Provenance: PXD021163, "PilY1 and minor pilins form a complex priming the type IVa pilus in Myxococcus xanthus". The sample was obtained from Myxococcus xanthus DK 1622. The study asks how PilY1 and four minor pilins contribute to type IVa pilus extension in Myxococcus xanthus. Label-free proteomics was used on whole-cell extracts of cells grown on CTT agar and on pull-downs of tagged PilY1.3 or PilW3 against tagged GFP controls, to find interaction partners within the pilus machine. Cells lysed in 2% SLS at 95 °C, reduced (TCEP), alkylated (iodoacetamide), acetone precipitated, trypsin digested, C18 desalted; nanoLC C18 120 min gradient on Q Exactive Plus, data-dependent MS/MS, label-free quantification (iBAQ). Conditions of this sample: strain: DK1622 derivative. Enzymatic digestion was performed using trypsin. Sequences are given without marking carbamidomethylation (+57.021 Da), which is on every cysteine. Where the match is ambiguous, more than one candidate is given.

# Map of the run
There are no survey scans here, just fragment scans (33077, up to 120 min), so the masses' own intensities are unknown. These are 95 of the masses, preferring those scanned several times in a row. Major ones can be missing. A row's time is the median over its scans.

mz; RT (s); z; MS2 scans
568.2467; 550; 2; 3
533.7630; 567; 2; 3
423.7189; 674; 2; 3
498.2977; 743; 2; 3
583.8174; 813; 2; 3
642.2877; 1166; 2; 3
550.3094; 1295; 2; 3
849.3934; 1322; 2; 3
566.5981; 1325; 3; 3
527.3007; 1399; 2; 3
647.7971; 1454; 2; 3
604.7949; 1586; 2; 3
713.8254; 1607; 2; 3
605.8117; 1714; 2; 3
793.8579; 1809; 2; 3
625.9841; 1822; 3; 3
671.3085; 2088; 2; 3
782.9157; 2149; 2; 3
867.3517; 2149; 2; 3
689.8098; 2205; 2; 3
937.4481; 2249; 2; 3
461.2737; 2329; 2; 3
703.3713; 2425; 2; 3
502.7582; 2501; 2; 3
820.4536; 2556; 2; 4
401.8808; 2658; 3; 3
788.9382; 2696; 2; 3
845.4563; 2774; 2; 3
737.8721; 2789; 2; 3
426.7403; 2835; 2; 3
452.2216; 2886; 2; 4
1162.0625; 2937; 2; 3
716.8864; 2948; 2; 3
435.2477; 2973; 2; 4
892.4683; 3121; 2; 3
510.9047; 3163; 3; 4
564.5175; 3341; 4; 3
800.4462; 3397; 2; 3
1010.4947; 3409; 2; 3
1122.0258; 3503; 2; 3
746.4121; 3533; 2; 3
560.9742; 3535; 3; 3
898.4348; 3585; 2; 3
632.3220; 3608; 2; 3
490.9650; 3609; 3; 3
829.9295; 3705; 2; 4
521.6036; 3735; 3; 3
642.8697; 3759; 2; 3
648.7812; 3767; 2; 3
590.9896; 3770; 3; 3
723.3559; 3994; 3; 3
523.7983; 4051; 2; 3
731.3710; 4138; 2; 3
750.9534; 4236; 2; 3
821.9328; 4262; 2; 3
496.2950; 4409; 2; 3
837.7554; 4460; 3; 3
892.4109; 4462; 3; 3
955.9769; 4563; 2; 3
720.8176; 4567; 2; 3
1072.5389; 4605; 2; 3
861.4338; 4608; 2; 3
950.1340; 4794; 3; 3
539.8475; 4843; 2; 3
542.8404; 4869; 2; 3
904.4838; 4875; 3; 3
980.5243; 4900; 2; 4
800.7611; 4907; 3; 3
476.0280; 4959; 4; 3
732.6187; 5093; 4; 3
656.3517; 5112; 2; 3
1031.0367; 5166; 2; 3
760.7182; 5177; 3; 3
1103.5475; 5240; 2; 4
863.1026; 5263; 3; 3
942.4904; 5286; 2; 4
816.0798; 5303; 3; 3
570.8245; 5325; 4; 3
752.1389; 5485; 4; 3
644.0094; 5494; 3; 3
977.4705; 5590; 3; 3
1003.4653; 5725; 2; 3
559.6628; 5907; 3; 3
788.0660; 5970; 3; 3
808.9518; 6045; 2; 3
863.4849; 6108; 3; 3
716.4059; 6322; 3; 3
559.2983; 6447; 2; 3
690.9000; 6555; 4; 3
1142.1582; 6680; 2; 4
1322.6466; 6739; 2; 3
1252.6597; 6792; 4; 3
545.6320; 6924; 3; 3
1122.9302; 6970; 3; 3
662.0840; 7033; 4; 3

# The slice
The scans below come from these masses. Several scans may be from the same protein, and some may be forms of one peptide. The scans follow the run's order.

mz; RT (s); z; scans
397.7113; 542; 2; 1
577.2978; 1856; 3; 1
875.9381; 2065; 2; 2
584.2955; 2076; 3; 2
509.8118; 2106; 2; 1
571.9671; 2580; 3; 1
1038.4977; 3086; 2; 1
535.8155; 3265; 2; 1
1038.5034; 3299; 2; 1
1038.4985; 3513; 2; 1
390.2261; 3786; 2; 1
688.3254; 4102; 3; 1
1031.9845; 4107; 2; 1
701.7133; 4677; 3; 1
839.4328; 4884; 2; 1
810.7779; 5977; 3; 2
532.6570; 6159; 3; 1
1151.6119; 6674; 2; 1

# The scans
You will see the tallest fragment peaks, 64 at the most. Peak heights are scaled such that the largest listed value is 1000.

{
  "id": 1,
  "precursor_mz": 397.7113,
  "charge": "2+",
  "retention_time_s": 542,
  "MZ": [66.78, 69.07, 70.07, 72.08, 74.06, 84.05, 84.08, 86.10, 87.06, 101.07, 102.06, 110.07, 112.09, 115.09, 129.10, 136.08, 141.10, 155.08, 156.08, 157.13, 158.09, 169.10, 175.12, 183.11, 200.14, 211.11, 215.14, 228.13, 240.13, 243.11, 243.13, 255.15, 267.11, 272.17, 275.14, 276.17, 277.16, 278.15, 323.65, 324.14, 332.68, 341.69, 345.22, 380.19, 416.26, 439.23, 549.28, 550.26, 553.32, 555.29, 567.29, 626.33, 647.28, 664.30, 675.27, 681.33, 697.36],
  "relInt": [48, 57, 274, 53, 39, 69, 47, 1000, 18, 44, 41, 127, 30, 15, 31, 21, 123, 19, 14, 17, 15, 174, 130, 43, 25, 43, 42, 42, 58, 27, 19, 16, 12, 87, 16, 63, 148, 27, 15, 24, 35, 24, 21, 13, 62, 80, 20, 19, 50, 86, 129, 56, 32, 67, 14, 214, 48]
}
Top candidate: PAAPGEPR, probability 75%
Peak annotations:
m/z 175.12: y1
m/z 272.17: y2
m/z 555.29: y5
m/z 278.15: y5^2+
m/z 626.33: y6
m/z 697.36: y7
m/z 169.10: b2
m/z 240.13: b3
m/z 158.09: y1-17
m/z 255.15: y2-17
m/z 141.10: a2
m/z 70.07: immonium P
m/z 84.05: immonium E-18
m/z 102.06: immonium E
m/z 112.09: immonium R-17

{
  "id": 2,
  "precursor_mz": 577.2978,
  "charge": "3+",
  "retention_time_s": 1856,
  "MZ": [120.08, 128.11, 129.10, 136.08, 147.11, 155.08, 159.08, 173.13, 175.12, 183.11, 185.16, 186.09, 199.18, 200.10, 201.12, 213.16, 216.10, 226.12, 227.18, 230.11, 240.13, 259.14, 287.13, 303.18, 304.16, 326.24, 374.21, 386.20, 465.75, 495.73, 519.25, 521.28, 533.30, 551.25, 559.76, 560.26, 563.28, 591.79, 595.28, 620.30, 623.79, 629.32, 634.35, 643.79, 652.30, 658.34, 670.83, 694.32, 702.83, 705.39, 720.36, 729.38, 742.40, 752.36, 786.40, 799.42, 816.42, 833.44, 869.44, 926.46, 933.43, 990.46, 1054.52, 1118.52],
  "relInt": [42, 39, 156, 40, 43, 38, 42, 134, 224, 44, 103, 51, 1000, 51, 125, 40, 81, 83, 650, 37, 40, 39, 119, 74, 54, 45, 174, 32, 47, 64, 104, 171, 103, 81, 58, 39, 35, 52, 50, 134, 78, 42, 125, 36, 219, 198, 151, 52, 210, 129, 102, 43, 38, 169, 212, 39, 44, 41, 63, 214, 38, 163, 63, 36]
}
Top candidate: IIVTGGAQGM[Oxidation]GAHFAQR, probability 99%
Source protein: Oxidoreductase, short chain dehydrogenase/reductase family (MXAN_0211, Q1DFT0)
Peak annotations:
m/z 175.12: y1
m/z 303.18: y2
m/z 374.21: y3
m/z 521.28: y4
m/z 658.34: y5
m/z 729.38: y6
m/z 786.40: y7
m/z 933.43: y8
m/z 990.46: y9
m/z 495.73: y9^2+
m/z 1118.52: y10
m/z 559.76: y10^2+
m/z 595.28: y11^2+
m/z 623.79: y12^2+
m/z 652.30: y13^2+
m/z 702.83: y14^2+
m/z 752.36: y15^2+
m/z 227.18: b2
m/z 326.24: b3
m/z 869.44: y8-64
m/z 926.46: y9-64
m/z 1054.52: y10-64
m/z 551.25: y10-17^2+
m/z 563.28: y11-64^2+
m/z 591.79: y12-64^2+
m/z 620.30: y13-64^2+
m/z 643.79: y13-17^2+
m/z 670.83: y14-64^2+
m/z 720.36: y15-64^2+
m/z 199.18: a2
m/z 159.08: int(TG)
m/z 173.13: int(VT-28)
m/z 183.11: int(VT-18)
m/z 185.16: int(IV-28)
m/z 186.09: int(QG)
m/z 200.10: int(AQ)
m/z 201.12: int(VT)
m/z 213.16: int(IV)
m/z 216.10: int(TGG)
m/z 287.13: int(TGGA)
m/z 120.08: immonium F
Apparently also in the isolation window: SKNEAVLGPQATGTISR (3+, m/z 576.98): y5 533.30, b6 629.32, y6 634.35, y7 705.39, b7 742.40, y8 833.44

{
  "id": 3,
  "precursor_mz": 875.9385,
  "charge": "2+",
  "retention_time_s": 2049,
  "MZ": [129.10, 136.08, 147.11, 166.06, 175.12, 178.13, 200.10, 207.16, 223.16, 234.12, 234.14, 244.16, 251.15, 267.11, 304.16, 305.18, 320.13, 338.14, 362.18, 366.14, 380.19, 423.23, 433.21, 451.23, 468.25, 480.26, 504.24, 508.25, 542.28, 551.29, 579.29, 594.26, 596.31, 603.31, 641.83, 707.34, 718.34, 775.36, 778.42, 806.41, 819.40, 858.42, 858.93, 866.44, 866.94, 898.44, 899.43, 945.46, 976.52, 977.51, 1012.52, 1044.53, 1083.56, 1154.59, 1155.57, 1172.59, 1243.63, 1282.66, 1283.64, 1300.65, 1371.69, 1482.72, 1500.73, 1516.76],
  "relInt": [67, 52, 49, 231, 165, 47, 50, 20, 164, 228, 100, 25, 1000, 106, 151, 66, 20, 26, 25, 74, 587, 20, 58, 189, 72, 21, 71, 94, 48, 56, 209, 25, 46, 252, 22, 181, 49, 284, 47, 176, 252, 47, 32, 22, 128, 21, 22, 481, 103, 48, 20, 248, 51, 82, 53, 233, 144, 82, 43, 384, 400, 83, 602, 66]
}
Top candidate: LHEAGAQVAVGDVAEER, probability 99%
Source protein: Oxidoreductase, short chain dehydrogenase/reductase family (MXAN_0211, Q1DFT0)
Peak annotations:
m/z 175.12: y1
m/z 304.16: y2
m/z 433.21: y3
m/z 504.24: y4
m/z 603.31: y5
m/z 718.34: y6
m/z 775.36: y7
m/z 945.46: y9
m/z 1044.53: y10
m/z 1172.59: y11
m/z 1243.63: y12
m/z 1300.65: y13
m/z 1371.69: y14
m/z 1500.73: y15
m/z 819.40: y16^2+
m/z 251.15: b2
m/z 380.19: b3
m/z 451.23: b4
m/z 508.25: b5
m/z 579.29: b6
m/z 707.34: b7
m/z 806.41: b8
m/z 976.52: b10
m/z 1155.57: y11-17
m/z 1482.72: y15-18
m/z 362.18: b3-18
m/z 223.16: a2
m/z 423.23: a4
m/z 480.26: a5
m/z 551.29: a6
m/z 778.42: a8
m/z 866.94: precursor-18^2+
m/z 200.10: int(AQ)
m/z 267.11: int(HE)
m/z 320.13: int(HEA-18)
m/z 338.14: int(HEA)

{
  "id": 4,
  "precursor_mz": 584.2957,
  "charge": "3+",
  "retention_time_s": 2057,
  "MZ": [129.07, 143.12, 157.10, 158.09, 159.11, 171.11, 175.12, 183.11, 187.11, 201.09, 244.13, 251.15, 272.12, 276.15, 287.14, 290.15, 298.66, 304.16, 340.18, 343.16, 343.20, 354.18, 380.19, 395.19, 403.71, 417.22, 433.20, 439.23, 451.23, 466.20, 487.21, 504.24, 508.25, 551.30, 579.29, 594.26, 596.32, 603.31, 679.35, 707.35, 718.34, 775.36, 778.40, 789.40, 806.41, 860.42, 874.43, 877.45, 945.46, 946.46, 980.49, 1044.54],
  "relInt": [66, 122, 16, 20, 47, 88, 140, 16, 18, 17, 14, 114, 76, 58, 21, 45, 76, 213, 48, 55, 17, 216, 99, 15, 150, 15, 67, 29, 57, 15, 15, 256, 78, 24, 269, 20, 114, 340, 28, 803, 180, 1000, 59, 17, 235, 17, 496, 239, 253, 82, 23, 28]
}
The same neutral mass as scan 3, in a different charge state and at about the same time. The peaks in common include that scan's y1, y2, y3, y4, y5, y6, y7 and y9.
Top candidate: LHEAGAQVAVGDVAEER, probability 99%
Source protein: Oxidoreductase, short chain dehydrogenase/reductase family (MXAN_0211, Q1DFT0)
Peak annotations:
m/z 175.12: y1
m/z 304.16: y2
m/z 433.20: y3
m/z 504.24: y4
m/z 603.31: y5
m/z 718.34: y6
m/z 775.36: y7
m/z 874.43: y8
m/z 945.46: y9
m/z 251.15: b2
m/z 380.19: b3
m/z 451.23: b4
m/z 508.25: b5
m/z 579.29: b6
m/z 290.15: b6^2+
m/z 707.35: b7
m/z 354.18: b7^2+
m/z 806.41: b8
m/z 403.71: b8^2+
m/z 877.45: b9
m/z 439.23: b9^2+
m/z 158.09: y1-17
m/z 287.14: y2-17
m/z 487.21: y4-17
m/z 789.40: b8-17
m/z 860.42: b9-17
m/z 551.30: a6
m/z 679.35: a7
m/z 129.07: int(AG)
m/z 143.12: int(VA-28)
m/z 157.10: int(VG)
m/z 171.11: int(VA)
m/z 201.09: int(EA)
m/z 272.12: int(VGD)
m/z 343.16: int(AVGD)

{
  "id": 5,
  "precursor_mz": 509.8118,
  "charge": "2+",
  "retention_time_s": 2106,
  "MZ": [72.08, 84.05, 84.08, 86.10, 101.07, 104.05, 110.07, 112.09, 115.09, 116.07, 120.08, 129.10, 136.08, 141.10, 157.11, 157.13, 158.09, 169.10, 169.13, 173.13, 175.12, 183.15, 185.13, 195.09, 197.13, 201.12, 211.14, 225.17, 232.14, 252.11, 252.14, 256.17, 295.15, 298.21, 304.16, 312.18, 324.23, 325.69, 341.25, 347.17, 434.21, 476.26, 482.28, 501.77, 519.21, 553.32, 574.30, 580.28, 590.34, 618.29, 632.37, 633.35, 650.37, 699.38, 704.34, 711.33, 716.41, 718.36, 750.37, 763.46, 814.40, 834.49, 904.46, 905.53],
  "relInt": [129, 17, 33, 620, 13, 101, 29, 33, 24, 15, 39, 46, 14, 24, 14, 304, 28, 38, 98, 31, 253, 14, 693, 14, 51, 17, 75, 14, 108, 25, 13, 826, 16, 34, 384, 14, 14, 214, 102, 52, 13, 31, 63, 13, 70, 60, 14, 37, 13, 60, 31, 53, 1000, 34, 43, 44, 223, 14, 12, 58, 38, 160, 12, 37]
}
Top candidate: LAALPAGIHR, probability 99%
Source protein: Oxidoreductase, short chain dehydrogenase/reductase family (MXAN_0211, Q1DFT0)
Peak annotations:
m/z 175.12: y1
m/z 312.18: y2
m/z 482.28: y4
m/z 553.32: y5
m/z 650.37: y6
m/z 325.69: y6^2+
m/z 763.46: y7
m/z 834.49: y8
m/z 905.53: y9
m/z 185.13: b2
m/z 256.17: b3
m/z 157.11: y1-18
m/z 158.09: y1-17
m/z 295.15: y2-17
m/z 633.35: y6-17
m/z 157.13: a2
m/z 141.10: int(PA-28)
m/z 169.10: int(PA)
m/z 183.15: int(LP-28)
m/z 211.14: int(LP)
m/z 476.26: int(PAGIH)
m/z 86.10: immonium L/I
m/z 110.07: immonium H
m/z 112.09: immonium R-17
Apparently also in the isolation window: GHGISQMPVVGDDGR (3+, m/z 508.91): b2 195.09, y2 232.14, b3 252.11, y3 347.17, y5 519.21, b6 580.28, y6 618.29, b7 711.33

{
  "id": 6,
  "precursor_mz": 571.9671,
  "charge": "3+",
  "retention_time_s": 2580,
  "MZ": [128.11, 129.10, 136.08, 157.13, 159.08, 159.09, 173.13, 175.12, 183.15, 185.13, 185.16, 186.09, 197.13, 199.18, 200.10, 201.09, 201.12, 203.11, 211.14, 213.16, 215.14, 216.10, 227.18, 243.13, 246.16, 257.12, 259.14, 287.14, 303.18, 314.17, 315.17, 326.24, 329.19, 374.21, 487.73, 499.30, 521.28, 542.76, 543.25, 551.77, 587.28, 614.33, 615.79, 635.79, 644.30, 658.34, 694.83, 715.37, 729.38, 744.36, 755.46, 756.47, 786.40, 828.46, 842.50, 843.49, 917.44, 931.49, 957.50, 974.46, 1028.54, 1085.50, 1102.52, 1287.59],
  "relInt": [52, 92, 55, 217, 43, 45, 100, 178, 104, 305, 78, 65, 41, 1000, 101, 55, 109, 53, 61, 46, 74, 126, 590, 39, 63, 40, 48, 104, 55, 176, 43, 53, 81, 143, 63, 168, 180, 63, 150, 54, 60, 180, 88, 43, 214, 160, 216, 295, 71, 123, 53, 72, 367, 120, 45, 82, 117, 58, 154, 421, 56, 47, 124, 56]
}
Compared with scan 2, the neutral mass is about 15.99 Da lighter. Recurring here: scan 2's b3, y1, y2, y3, y4, y5, y6 and y7. Shifted by that mass, divided by the ion's charge: that scan's y8 to 917.44, y9 to 974.46, y9^2+ to 487.73, y10 to 1102.52, y10^2+ to 551.77.
Top candidate: IIVTGGAQGMGAHFAQR, probability 99%
Source protein: Oxidoreductase, short chain dehydrogenase/reductase family (MXAN_0211, Q1DFT0)
Peak annotations:
m/z 175.12: y1
m/z 303.18: y2
m/z 374.21: y3
m/z 521.28: y4
m/z 658.34: y5
m/z 729.38: y6
m/z 786.40: y7
m/z 917.44: y8
m/z 974.46: y9
m/z 487.73: y9^2+
m/z 1102.52: y10
m/z 551.77: y10^2+
m/z 587.28: y11^2+
m/z 615.79: y12^2+
m/z 1287.59: y13
m/z 644.30: y13^2+
m/z 694.83: y14^2+
m/z 744.36: y15^2+
m/z 227.18: b2
m/z 326.24: b3
m/z 1085.50: y10-17
m/z 543.25: y10-17^2+
m/z 635.79: y13-17^2+
m/z 199.18: a2
m/z 159.08: int(TG)
m/z 173.13: int(VT-28)
m/z 185.16: int(IV-28)
m/z 186.09: int(QG)
m/z 200.10: int(AQ)
m/z 201.12: int(VT)
m/z 213.16: int(IV)
m/z 216.10: int(TGG)
m/z 257.12: int(GAQ)
m/z 287.14: int(TGGA)

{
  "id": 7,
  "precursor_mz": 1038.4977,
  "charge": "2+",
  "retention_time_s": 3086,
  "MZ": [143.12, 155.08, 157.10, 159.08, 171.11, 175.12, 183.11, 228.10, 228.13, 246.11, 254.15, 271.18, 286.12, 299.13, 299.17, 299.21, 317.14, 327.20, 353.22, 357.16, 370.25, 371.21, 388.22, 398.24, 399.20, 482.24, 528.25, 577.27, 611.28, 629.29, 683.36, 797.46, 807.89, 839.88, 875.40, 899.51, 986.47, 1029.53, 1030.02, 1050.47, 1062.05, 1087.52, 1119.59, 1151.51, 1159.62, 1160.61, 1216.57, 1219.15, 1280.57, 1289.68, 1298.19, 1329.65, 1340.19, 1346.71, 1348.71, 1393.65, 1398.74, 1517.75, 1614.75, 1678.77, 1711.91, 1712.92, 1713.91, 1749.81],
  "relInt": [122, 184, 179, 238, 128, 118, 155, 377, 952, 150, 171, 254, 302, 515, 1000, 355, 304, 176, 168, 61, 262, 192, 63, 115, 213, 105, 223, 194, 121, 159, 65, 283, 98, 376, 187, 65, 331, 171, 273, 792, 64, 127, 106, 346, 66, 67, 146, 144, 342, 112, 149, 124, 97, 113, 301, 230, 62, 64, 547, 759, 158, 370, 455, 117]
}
Top candidate: VGAVAPGMIETPM[Oxidation]TQGMNQK, probability 85%
Source protein: Oxidoreductase, short chain dehydrogenase/reductase family (MXAN_0211, Q1DFT0)
Peak annotations:
m/z 577.27: y5
m/z 1050.47: y9
m/z 1151.51: y10
m/z 1280.57: y11
m/z 1393.65: y12
m/z 1678.77: y15
m/z 839.88: y15^2+
m/z 1749.81: y16
m/z 875.40: y16^2+
m/z 157.10: b2
m/z 228.13: b3
m/z 327.20: b4
m/z 398.24: b5
m/z 683.36: b8
m/z 986.47: y9-64
m/z 1087.52: y10-64
m/z 1329.65: y12-64
m/z 1614.75: y15-64
m/z 807.89: y15-64^2+
m/z 299.21: a4
m/z 370.25: a5
m/z 286.12: int(PGM)
m/z 299.17: int(GAVA)
m/z 357.16: int(APGM)
m/z 399.20: int(PGMI)
m/z 528.25: int(PGMIE)
m/z 629.29: int(PGMIET)

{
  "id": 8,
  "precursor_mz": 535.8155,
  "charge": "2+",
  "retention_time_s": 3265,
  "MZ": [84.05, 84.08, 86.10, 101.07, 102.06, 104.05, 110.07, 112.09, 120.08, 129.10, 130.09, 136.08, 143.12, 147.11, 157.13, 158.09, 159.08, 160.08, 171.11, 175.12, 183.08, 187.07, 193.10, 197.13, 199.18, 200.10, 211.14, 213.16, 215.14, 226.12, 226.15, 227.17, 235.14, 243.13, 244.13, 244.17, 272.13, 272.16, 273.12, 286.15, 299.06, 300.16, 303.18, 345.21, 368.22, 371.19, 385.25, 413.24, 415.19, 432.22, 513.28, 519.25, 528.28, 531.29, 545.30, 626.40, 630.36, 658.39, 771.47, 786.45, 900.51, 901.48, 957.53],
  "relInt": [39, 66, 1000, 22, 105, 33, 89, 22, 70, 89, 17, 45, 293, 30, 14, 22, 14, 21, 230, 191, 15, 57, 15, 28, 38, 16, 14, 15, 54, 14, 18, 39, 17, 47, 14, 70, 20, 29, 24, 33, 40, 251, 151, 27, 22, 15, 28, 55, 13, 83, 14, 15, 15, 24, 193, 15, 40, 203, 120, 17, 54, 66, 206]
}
Top candidate: IGELLLEQR, probability 99%
Source protein: General secretion protein E N-terminal domain protein (MXAN_6863, Q1CX93)
Peak annotations:
m/z 175.12: y1
m/z 303.18: y2
m/z 432.22: y3
m/z 545.30: y4
m/z 658.39: y5
m/z 771.47: y6
m/z 900.51: y7
m/z 957.53: y8
m/z 171.11: b2
m/z 300.16: b3
m/z 413.24: b4
m/z 158.09: y1-17
m/z 286.15: y2-17
m/z 415.19: y3-17
m/z 528.28: y4-17
m/z 143.12: a2
m/z 272.16: a3
m/z 385.25: a4
m/z 159.08: int(GE-28)
m/z 187.07: int(GE)
m/z 199.18: int(LL-28)
m/z 215.14: int(EL-28)
m/z 227.17: int(LL)
m/z 243.13: int(EL)
m/z 371.19: int(LEQ)
m/z 84.05: immonium E-18
m/z 86.10: immonium L/I
m/z 101.07: immonium Q
m/z 102.06: immonium E
m/z 112.09: immonium R-17

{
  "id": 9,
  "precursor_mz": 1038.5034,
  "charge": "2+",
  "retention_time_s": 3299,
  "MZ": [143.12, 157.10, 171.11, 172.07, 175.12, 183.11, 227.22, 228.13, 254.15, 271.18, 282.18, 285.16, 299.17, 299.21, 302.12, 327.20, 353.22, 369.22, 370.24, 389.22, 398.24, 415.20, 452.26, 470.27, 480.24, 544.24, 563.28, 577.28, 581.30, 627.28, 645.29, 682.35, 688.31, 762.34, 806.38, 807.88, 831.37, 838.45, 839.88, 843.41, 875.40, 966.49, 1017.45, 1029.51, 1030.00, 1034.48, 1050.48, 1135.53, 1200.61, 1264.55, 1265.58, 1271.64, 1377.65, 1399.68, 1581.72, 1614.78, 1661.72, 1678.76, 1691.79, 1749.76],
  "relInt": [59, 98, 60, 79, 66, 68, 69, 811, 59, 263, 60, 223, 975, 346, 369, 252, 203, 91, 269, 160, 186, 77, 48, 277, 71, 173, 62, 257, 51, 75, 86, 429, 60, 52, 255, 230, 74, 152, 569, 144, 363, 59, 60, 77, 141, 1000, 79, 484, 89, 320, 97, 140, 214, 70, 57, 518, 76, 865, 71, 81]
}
Same precursor as scan 7, but 4 min later. A modification may sit on another residue here, which would move the fragments between the two sites. Shared peaks include scan 7's b2, b3, b4, b5, y5, y15, y15^2+ and y16^2+.
Top candidate: VGAVAPGM[Oxidation]IETPMTQGMNQK, probability 99%
Source protein: Oxidoreductase, short chain dehydrogenase/reductase family (MXAN_0211, Q1DFT0)
Peak annotations:
m/z 389.22: y3
m/z 577.28: y5
m/z 806.38: y7
m/z 1034.48: y9
m/z 1135.53: y10
m/z 1264.55: y11
m/z 1377.65: y12
m/z 1581.72: y14
m/z 1678.76: y15
m/z 839.88: y15^2+
m/z 875.40: y16^2+
m/z 157.10: b2
m/z 228.13: b3
m/z 327.20: b4
m/z 398.24: b5
m/z 688.31: y6-17
m/z 1017.45: y9-17
m/z 1661.72: y15-17
m/z 807.88: y15-64^2+
m/z 831.37: y15-17^2+
m/z 299.21: a4
m/z 370.24: a5
m/z 1030.00: precursor-17^2+
m/z 143.12: int(AV-28)
m/z 171.11: int(AV)
m/z 299.17: int(GAVA)
m/z 302.12: int(PGM[Oxidation])
m/z 415.20: int(PGM[Oxidation]I)
m/z 544.24: int(PGM[Oxidation]IE)
m/z 645.29: int(PGM[Oxidation]IET)

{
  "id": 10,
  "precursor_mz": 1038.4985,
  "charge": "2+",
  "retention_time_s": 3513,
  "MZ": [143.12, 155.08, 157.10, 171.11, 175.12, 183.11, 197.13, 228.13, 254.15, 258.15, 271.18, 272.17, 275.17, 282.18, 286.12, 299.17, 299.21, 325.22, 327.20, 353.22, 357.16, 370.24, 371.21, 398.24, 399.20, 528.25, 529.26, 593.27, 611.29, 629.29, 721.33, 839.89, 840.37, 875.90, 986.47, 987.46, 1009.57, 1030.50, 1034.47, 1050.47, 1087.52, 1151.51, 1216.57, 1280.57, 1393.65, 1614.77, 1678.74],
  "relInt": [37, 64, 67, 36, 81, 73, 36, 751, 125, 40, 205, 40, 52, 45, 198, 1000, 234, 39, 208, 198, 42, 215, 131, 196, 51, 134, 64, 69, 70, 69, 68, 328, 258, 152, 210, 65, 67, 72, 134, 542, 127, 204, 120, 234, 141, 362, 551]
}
The same precursor as scan 7, but 7 min later. A modification may sit on another residue here, which would move the fragments between the two sites. Recurring here: scan 7's b4, b5, y9, y10, y11, y12, y15 and y15^2+.
Top candidate: VGAVAPGMIETPMTQGM[Oxidation]NQK, probability 99%
Source protein: Oxidoreductase, short chain dehydrogenase/reductase family (MXAN_0211, Q1DFT0)
Peak annotations:
m/z 275.17: y2
m/z 593.27: y5
m/z 721.33: y6
m/z 1050.47: y9
m/z 1151.51: y10
m/z 1280.57: y11
m/z 1393.65: y12
m/z 1678.74: y15
m/z 839.89: y15^2+
m/z 157.10: b2
m/z 228.13: b3
m/z 327.20: b4
m/z 398.24: b5
m/z 258.15: y2-17
m/z 986.47: y9-64
m/z 1087.52: y10-64
m/z 1216.57: y11-64
m/z 1614.77: y15-64
m/z 299.21: a4
m/z 370.24: a5
m/z 143.12: int(AV-28)
m/z 155.08: int(PG)
m/z 171.11: int(AV)
m/z 286.12: int(PGM)
m/z 299.17: int(GAVA)
m/z 357.16: int(APGM)
m/z 399.20: int(PGMI)
m/z 528.25: int(PGMIE)
m/z 629.29: int(PGMIET)

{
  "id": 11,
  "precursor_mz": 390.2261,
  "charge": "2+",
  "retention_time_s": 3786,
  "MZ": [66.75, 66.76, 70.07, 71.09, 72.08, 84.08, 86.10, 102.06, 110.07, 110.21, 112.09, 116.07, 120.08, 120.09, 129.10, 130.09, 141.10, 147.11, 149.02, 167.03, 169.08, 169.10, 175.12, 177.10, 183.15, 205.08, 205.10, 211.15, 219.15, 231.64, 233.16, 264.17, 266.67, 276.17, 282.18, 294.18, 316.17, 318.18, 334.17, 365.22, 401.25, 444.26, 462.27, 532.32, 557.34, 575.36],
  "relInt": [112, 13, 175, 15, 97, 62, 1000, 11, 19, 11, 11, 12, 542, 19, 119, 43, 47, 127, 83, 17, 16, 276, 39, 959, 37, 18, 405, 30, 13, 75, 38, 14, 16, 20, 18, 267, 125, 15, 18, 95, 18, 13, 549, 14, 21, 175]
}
Top candidate: GFLPAFK, probability 99%
Source protein: Cytosol aminopeptidase N-terminal domain protein (MXAN_4760, Q1D351)
Peak annotations:
m/z 147.11: y1
m/z 294.18: y2
m/z 365.22: y3
m/z 462.27: y4
m/z 231.64: y4^2+
m/z 575.36: y5
m/z 205.10: b2
m/z 318.18: b3
m/z 129.10: y1-18
m/z 130.09: y1-17
m/z 276.17: y2-18
m/z 444.26: y4-18
m/z 177.10: a2
m/z 141.10: int(PA-28)
m/z 169.10: int(PA)
m/z 183.15: int(LP-28)
m/z 211.15: int(LP)
m/z 282.18: int(LPA)
m/z 316.17: int(PAF)
m/z 70.07: immonium P
m/z 84.08: immonium K-17
m/z 86.10: immonium L/I
m/z 120.08: immonium F

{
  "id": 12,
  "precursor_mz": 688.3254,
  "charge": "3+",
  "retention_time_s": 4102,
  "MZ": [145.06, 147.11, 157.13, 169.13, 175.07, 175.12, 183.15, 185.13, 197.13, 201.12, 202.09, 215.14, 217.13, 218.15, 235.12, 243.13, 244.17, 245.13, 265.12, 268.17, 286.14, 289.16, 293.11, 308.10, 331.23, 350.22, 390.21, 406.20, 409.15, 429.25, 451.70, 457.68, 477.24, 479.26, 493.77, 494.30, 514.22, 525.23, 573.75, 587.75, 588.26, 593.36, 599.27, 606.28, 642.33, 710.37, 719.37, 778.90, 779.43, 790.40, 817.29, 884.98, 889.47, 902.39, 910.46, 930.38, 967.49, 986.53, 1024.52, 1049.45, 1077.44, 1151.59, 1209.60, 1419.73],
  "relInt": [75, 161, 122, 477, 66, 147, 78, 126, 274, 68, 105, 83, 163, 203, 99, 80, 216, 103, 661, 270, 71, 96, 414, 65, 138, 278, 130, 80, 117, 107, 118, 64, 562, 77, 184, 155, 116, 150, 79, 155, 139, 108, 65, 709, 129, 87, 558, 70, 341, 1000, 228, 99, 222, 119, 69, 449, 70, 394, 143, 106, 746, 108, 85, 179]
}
Top candidate: FCEQHDLFPVALESTGGR, probability 99%
Source protein: General secretion protein E N-terminal domain protein (MXAN_6863, Q1CX93)
Peak annotations:
m/z 175.12: y1
m/z 289.16: y3
m/z 390.21: y4
m/z 477.24: y5
m/z 606.28: y6
m/z 719.37: y7
m/z 790.40: y8
m/z 889.47: y9
m/z 986.53: y10
m/z 493.77: y10^2+
m/z 308.10: b2
m/z 817.29: b6
m/z 409.15: b6^2+
m/z 930.38: b7
m/z 1077.44: b8
m/z 587.75: b9^2+
m/z 902.39: a7
m/z 1049.45: a8
m/z 157.13: int(AL-28)
m/z 169.13: int(PV-28)
m/z 185.13: int(AL)
m/z 197.13: int(PV)
m/z 215.14: int(LE-28)
m/z 217.13: int(FP-28)
m/z 243.13: int(LE)
m/z 245.13: int(FP)
m/z 268.17: int(PVA)
Apparently also in the isolation window: YELVHPLGQGGMGEVYLAK (3+, m/z 687.69): y1 147.11, y2 218.15, b2 293.11, y3 331.23, b3 406.20, y5 593.36, b5 642.33, y7 779.43, y8 910.46, y9 967.49, y10 1024.52, b11 1151.59, y12 1209.60, y14 1419.73

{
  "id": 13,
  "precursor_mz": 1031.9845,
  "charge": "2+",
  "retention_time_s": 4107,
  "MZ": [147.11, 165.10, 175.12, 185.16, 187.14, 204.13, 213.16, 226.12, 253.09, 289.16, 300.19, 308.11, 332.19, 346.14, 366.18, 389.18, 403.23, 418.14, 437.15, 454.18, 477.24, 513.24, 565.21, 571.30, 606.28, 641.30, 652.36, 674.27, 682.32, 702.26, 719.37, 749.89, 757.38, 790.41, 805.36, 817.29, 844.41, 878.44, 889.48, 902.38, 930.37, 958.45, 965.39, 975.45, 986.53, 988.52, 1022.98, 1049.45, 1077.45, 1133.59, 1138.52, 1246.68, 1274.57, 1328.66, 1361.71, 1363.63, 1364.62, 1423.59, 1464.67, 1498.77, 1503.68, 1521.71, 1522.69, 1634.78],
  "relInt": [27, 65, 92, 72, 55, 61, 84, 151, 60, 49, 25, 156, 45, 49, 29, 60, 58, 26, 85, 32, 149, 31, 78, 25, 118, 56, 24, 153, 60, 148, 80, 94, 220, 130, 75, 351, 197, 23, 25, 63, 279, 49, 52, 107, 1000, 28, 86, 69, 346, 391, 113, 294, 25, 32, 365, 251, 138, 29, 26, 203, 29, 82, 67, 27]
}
The same neutral mass as scan 12, in a different charge state and at about the same time. The peaks in common include that scan's y1, y3, y5, y6, y7, y8, y9 and y10.
Top candidate: FCEQHDLFPVALESTGGR, probability 99%
Source protein: General secretion protein E N-terminal domain protein (MXAN_6863, Q1CX93)
Peak annotations:
m/z 175.12: y1
m/z 289.16: y3
m/z 477.24: y5
m/z 606.28: y6
m/z 719.37: y7
m/z 790.41: y8
m/z 889.48: y9
m/z 986.53: y10
m/z 1133.59: y11
m/z 1246.68: y12
m/z 1361.71: y13
m/z 1498.77: y14
m/z 749.89: y14^2+
m/z 878.44: y16^2+
m/z 958.45: y17^2+
m/z 308.11: b2
m/z 437.15: b3
m/z 565.21: b4
m/z 702.26: b5
m/z 817.29: b6
m/z 930.37: b7
m/z 1077.45: b8
m/z 674.27: a5
m/z 902.38: a7
m/z 1049.45: a8
m/z 1022.98: precursor-18^2+
m/z 253.09: int(HD)
m/z 366.18: int(HDL)
m/z 418.14: int(CEQ)

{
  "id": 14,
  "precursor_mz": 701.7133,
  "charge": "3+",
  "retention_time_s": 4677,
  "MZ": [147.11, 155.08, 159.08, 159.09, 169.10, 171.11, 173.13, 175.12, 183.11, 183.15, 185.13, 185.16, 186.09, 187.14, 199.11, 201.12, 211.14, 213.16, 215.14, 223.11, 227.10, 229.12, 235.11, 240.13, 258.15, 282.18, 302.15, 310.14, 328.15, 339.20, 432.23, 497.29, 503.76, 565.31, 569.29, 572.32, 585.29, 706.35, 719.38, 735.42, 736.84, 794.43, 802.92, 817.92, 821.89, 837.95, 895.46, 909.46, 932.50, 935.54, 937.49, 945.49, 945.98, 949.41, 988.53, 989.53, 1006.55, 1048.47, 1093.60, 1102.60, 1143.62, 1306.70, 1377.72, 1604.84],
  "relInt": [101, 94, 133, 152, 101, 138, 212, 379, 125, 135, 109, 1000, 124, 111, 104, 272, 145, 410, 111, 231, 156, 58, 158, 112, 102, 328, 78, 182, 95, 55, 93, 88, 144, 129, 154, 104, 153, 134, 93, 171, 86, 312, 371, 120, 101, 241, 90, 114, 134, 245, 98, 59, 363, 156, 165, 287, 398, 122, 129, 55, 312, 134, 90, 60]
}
Top candidate: LVTDSPLAYHAGQYISLVR, probability 50%; alternatively LVTDSPLAYHAGQYLSLVR, probability 50%
The I/L forms fit the peaks equally well.
Source protein: Ferredoxin reductase (MXAN_6919, Q1CX40)
Peak annotations, taking the likeliest candidate:
m/z 175.12: y1
m/z 935.54: y8
m/z 1143.62: y10
m/z 572.32: y10^2+
m/z 1306.70: y11
m/z 1377.72: y12
m/z 794.43: y14^2+
m/z 837.95: y15^2+
m/z 895.46: y16^2+
m/z 945.98: y17^2+
m/z 213.16: b2
m/z 989.53: y9-17
m/z 937.49: y17-17^2+
m/z 185.16: a2
m/z 173.13: int(VT-28)
m/z 183.11: int(VT-18)
m/z 183.15: int(PL-28)
m/z 185.13: int(LA)
m/z 186.09: int(GQ)
m/z 201.12: int(VT)
m/z 211.14: int(PL)
m/z 235.11: int(AY)
m/z 282.18: int(PLA)

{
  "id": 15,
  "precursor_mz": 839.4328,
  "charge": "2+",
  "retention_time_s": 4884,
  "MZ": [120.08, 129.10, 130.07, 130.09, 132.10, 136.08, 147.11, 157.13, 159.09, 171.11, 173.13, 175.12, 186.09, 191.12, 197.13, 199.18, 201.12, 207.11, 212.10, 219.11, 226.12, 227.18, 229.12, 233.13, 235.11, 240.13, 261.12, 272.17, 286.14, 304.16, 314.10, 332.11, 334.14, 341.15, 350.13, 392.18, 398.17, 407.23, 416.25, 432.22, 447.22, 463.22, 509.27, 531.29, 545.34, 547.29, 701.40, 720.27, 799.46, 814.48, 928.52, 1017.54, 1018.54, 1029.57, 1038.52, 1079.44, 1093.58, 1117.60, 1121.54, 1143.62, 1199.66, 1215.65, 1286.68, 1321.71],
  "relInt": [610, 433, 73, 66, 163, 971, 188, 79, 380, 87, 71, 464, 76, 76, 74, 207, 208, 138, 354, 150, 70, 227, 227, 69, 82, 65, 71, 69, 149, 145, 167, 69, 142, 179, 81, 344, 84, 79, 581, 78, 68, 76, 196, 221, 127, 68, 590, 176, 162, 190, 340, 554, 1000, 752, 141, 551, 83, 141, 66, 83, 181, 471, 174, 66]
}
Top candidate: LDYAWTNLGIVQER, probability 99%
Source protein: Tetratricopeptide repeat protein (MXAN_1921, Q1DB08)
Peak annotations:
m/z 175.12: y1
m/z 304.16: y2
m/z 432.22: y3
m/z 531.29: y4
m/z 701.40: y6
m/z 814.48: y7
m/z 928.52: y8
m/z 1029.57: y9
m/z 1215.65: y10
m/z 1286.68: y11
m/z 229.12: b2
m/z 392.18: b3
m/z 463.22: b4
m/z 201.12: a2
m/z 350.13: int(DYA)
m/z 136.08: immonium Y
m/z 159.09: immonium W

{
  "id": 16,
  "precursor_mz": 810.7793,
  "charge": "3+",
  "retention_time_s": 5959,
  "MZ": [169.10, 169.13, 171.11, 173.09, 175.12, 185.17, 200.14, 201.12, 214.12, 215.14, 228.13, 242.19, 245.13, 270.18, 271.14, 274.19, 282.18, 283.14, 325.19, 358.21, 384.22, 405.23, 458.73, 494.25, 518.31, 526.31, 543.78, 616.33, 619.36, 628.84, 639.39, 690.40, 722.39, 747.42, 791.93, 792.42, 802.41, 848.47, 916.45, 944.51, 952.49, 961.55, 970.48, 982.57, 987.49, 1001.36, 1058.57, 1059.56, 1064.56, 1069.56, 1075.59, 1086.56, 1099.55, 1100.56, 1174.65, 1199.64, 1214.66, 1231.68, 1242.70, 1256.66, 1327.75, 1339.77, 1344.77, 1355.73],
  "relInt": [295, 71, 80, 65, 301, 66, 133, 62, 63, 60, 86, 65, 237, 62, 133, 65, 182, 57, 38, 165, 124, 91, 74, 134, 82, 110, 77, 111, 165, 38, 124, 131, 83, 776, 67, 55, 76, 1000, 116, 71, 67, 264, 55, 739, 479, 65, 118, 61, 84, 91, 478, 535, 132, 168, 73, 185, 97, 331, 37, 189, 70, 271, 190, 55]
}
Top candidate: KLSTADWNAVIGVNLTGATLMVR, probability 99%
Source protein: Oxidoreductase, short chain dehydrogenase/reductase family (MXAN_0211, Q1DFT0)
Peak annotations:
m/z 175.12: y1
m/z 274.19: y2
m/z 405.23: y3
m/z 518.31: y4
m/z 619.36: y5
m/z 690.40: y6
m/z 747.42: y7
m/z 848.47: y8
m/z 961.55: y9
m/z 1075.59: y10
m/z 1231.68: y12
m/z 1344.77: y13
m/z 242.19: b2
m/z 616.33: b6
m/z 802.41: b7
m/z 916.45: b8
m/z 458.73: b8^2+
m/z 987.49: b9
m/z 494.25: b9^2+
m/z 1086.56: b10
m/z 543.78: b10^2+
m/z 1199.64: b11
m/z 1256.66: b12
m/z 628.84: b12^2+
m/z 1355.73: b13
m/z 791.93: b15^2+
m/z 1058.57: y10-17
m/z 1214.66: y12-17
m/z 1327.75: y13-17
m/z 171.11: int(AV)
m/z 173.09: int(TA)
m/z 200.14: int(NL-28)
m/z 201.12: int(LS)
m/z 214.12: int(VN)
m/z 215.14: int(LT)
m/z 228.13: int(NL)
m/z 270.18: int(VIG)
m/z 271.14: int(GVN)
m/z 384.22: int(IGVN)

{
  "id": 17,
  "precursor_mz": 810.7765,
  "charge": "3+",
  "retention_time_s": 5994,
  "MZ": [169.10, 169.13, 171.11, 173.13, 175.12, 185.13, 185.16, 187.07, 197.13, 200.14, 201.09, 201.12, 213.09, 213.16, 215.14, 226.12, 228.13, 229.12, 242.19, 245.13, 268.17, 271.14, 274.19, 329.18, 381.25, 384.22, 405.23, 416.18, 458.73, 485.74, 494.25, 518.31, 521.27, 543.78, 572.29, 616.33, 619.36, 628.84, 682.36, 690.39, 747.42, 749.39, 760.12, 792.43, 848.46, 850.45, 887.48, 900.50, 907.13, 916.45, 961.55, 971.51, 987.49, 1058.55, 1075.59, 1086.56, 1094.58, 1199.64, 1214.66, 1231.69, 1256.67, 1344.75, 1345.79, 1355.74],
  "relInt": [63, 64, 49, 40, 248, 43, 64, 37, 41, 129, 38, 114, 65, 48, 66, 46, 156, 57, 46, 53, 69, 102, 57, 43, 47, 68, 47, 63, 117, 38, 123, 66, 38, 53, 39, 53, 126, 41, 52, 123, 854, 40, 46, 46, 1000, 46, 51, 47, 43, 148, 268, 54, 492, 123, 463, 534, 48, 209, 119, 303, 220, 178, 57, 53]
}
Same precursor as scan 16. The peaks in common include that scan's y5, y6, y7, y8, y9, y10, y12 and y13.
Top candidate: KLSTADWNAVIGVNLTGATLMVR, probability 99%
Source protein: Oxidoreductase, short chain dehydrogenase/reductase family (MXAN_0211, Q1DFT0)
Peak annotations:
m/z 175.12: y1
m/z 274.19: y2
m/z 405.23: y3
m/z 518.31: y4
m/z 619.36: y5
m/z 690.39: y6
m/z 747.42: y7
m/z 848.46: y8
m/z 961.55: y9
m/z 1075.59: y10
m/z 1231.69: y12
m/z 1344.75: y13
m/z 242.19: b2
m/z 616.33: b6
m/z 916.45: b8
m/z 458.73: b8^2+
m/z 987.49: b9
m/z 494.25: b9^2+
m/z 1086.56: b10
m/z 543.78: b10^2+
m/z 1199.64: b11
m/z 1256.67: b12
m/z 628.84: b12^2+
m/z 1355.74: b13
m/z 1058.55: y10-17
m/z 1214.66: y12-17
m/z 171.11: int(AV)
m/z 173.13: int(LS-28)
m/z 185.16: int(VI-28)
m/z 187.07: int(AD)
m/z 197.13: int(LT-18)
m/z 200.14: int(NL-28)
m/z 201.12: int(LS)
m/z 213.16: int(VI)
m/z 215.14: int(LT)
m/z 228.13: int(NL)
m/z 271.14: int(GVN)
m/z 329.18: int(NLT)
m/z 384.22: int(IGVN)

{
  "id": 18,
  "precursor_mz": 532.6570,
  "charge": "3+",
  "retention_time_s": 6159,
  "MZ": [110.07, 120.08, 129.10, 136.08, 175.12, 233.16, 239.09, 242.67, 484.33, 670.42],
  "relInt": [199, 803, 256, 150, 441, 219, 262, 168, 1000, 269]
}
Top candidate: LFPAVGLEVSVPLVR, probability 60%
Source protein: Outer membrane protein beta-barrel domain-containing protein (MXAN_4092, Q1D503), if the peptide is right
Peak annotations:
m/z 175.12: y1
m/z 484.33: y4
m/z 242.67: y4^2+
m/z 670.42: y6
m/z 233.16: a2
m/z 120.08: immonium F

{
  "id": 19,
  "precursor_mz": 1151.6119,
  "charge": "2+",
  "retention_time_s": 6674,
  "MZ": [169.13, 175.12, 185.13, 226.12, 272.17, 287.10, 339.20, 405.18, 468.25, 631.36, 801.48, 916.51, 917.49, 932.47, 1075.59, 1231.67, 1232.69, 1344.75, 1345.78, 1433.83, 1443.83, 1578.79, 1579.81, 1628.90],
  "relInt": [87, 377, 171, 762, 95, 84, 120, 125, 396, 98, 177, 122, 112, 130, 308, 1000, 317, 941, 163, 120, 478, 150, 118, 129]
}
Compared with scan 17, the neutral mass is about 128.10 Da lighter. Shared peaks include scan 17's y1, y10, y12 and y13.
Top candidate: LSTADWNAVIGVNLTGATLMVR, probability 90%
Source protein: Oxidoreductase, short chain dehydrogenase/reductase family (MXAN_0211, Q1DFT0)
Peak annotations:
m/z 175.12: y1
m/z 1075.59: y10
m/z 1231.67: y12
m/z 1344.75: y13
m/z 1443.83: y14
m/z 1628.90: y16

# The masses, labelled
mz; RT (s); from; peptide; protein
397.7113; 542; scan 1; PAAPGEPR (uncertain); -
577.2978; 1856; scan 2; IIVTGGAQGM[Oxidation]GAHFAQR; Oxidoreductase, short chain dehydrogenase/reductase family (Q1DFT0)
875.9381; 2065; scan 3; LHEAGAQVAVGDVAEER; Oxidoreductase, short chain dehydrogenase/reductase family (Q1DFT0)
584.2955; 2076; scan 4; LHEAGAQVAVGDVAEER; Oxidoreductase, short chain dehydrogenase/reductase family (Q1DFT0)
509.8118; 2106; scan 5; LAALPAGIHR; Oxidoreductase, short chain dehydrogenase/reductase family (Q1DFT0)
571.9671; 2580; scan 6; IIVTGGAQGMGAHFAQR; Oxidoreductase, short chain dehydrogenase/reductase family (Q1DFT0)
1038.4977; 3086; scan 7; VGAVAPGMIETPM[Oxidation]TQGMNQK; Oxidoreductase, short chain dehydrogenase/reductase family (Q1DFT0)
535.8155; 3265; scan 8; IGELLLEQR; General secretion protein E N-terminal domain protein (Q1CX93)
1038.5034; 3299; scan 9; VGAVAPGM[Oxidation]IETPMTQGMNQK; Oxidoreductase, short chain dehydrogenase/reductase family (Q1DFT0)
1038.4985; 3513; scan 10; VGAVAPGMIETPMTQGM[Oxidation]NQK; Oxidoreductase, short chain dehydrogenase/reductase family (Q1DFT0)
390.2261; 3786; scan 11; GFLPAFK; Cytosol aminopeptidase N-terminal domain protein (Q1D351)
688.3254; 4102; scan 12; FCEQHDLFPVALESTGGR; General secretion protein E N-terminal domain protein (Q1CX93)
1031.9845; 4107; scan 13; FCEQHDLFPVALESTGGR; General secretion protein E N-terminal domain protein (Q1CX93)
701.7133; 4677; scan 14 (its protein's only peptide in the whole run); LVTDSPLAYHAGQYISLVR (I or L uncertain); Ferredoxin reductase (Q1CX40) (rests on one peptide)
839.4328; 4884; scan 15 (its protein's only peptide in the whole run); LDYAWTNLGIVQER; Tetratricopeptide repeat protein (Q1DB08) (rests on one peptide)
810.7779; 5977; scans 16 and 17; KLSTADWNAVIGVNLTGATLMVR; Oxidoreductase, short chain dehydrogenase/reductase family (Q1DFT0)
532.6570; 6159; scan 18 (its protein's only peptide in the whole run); LFPAVGLEVSVPLVR (uncertain); Outer membrane protein beta-barrel domain-containing protein (Q1D503), if the peptide is right (rests on one peptide)
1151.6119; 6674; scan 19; LSTADWNAVIGVNLTGATLMVR; Oxidoreductase, short chain dehydrogenase/reductase family (Q1DFT0)

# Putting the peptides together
- Scans 2, 3, 4, 5, 6, 7, 9, 10, 16, 17 and 19: 6 peptides of Oxidoreductase, short chain dehydrogenase/reductase family (MXAN_0211, Q1DFT0). These scans cover residues 8-51, 103-125 and 183-202 of its 248 residues.
- Scans 8, 12 and 13: 2 peptides of General secretion protein E N-terminal domain protein (MXAN_6863, Q1CX93). These scans cover residues 6-14 and 82-99 of its 296 residues.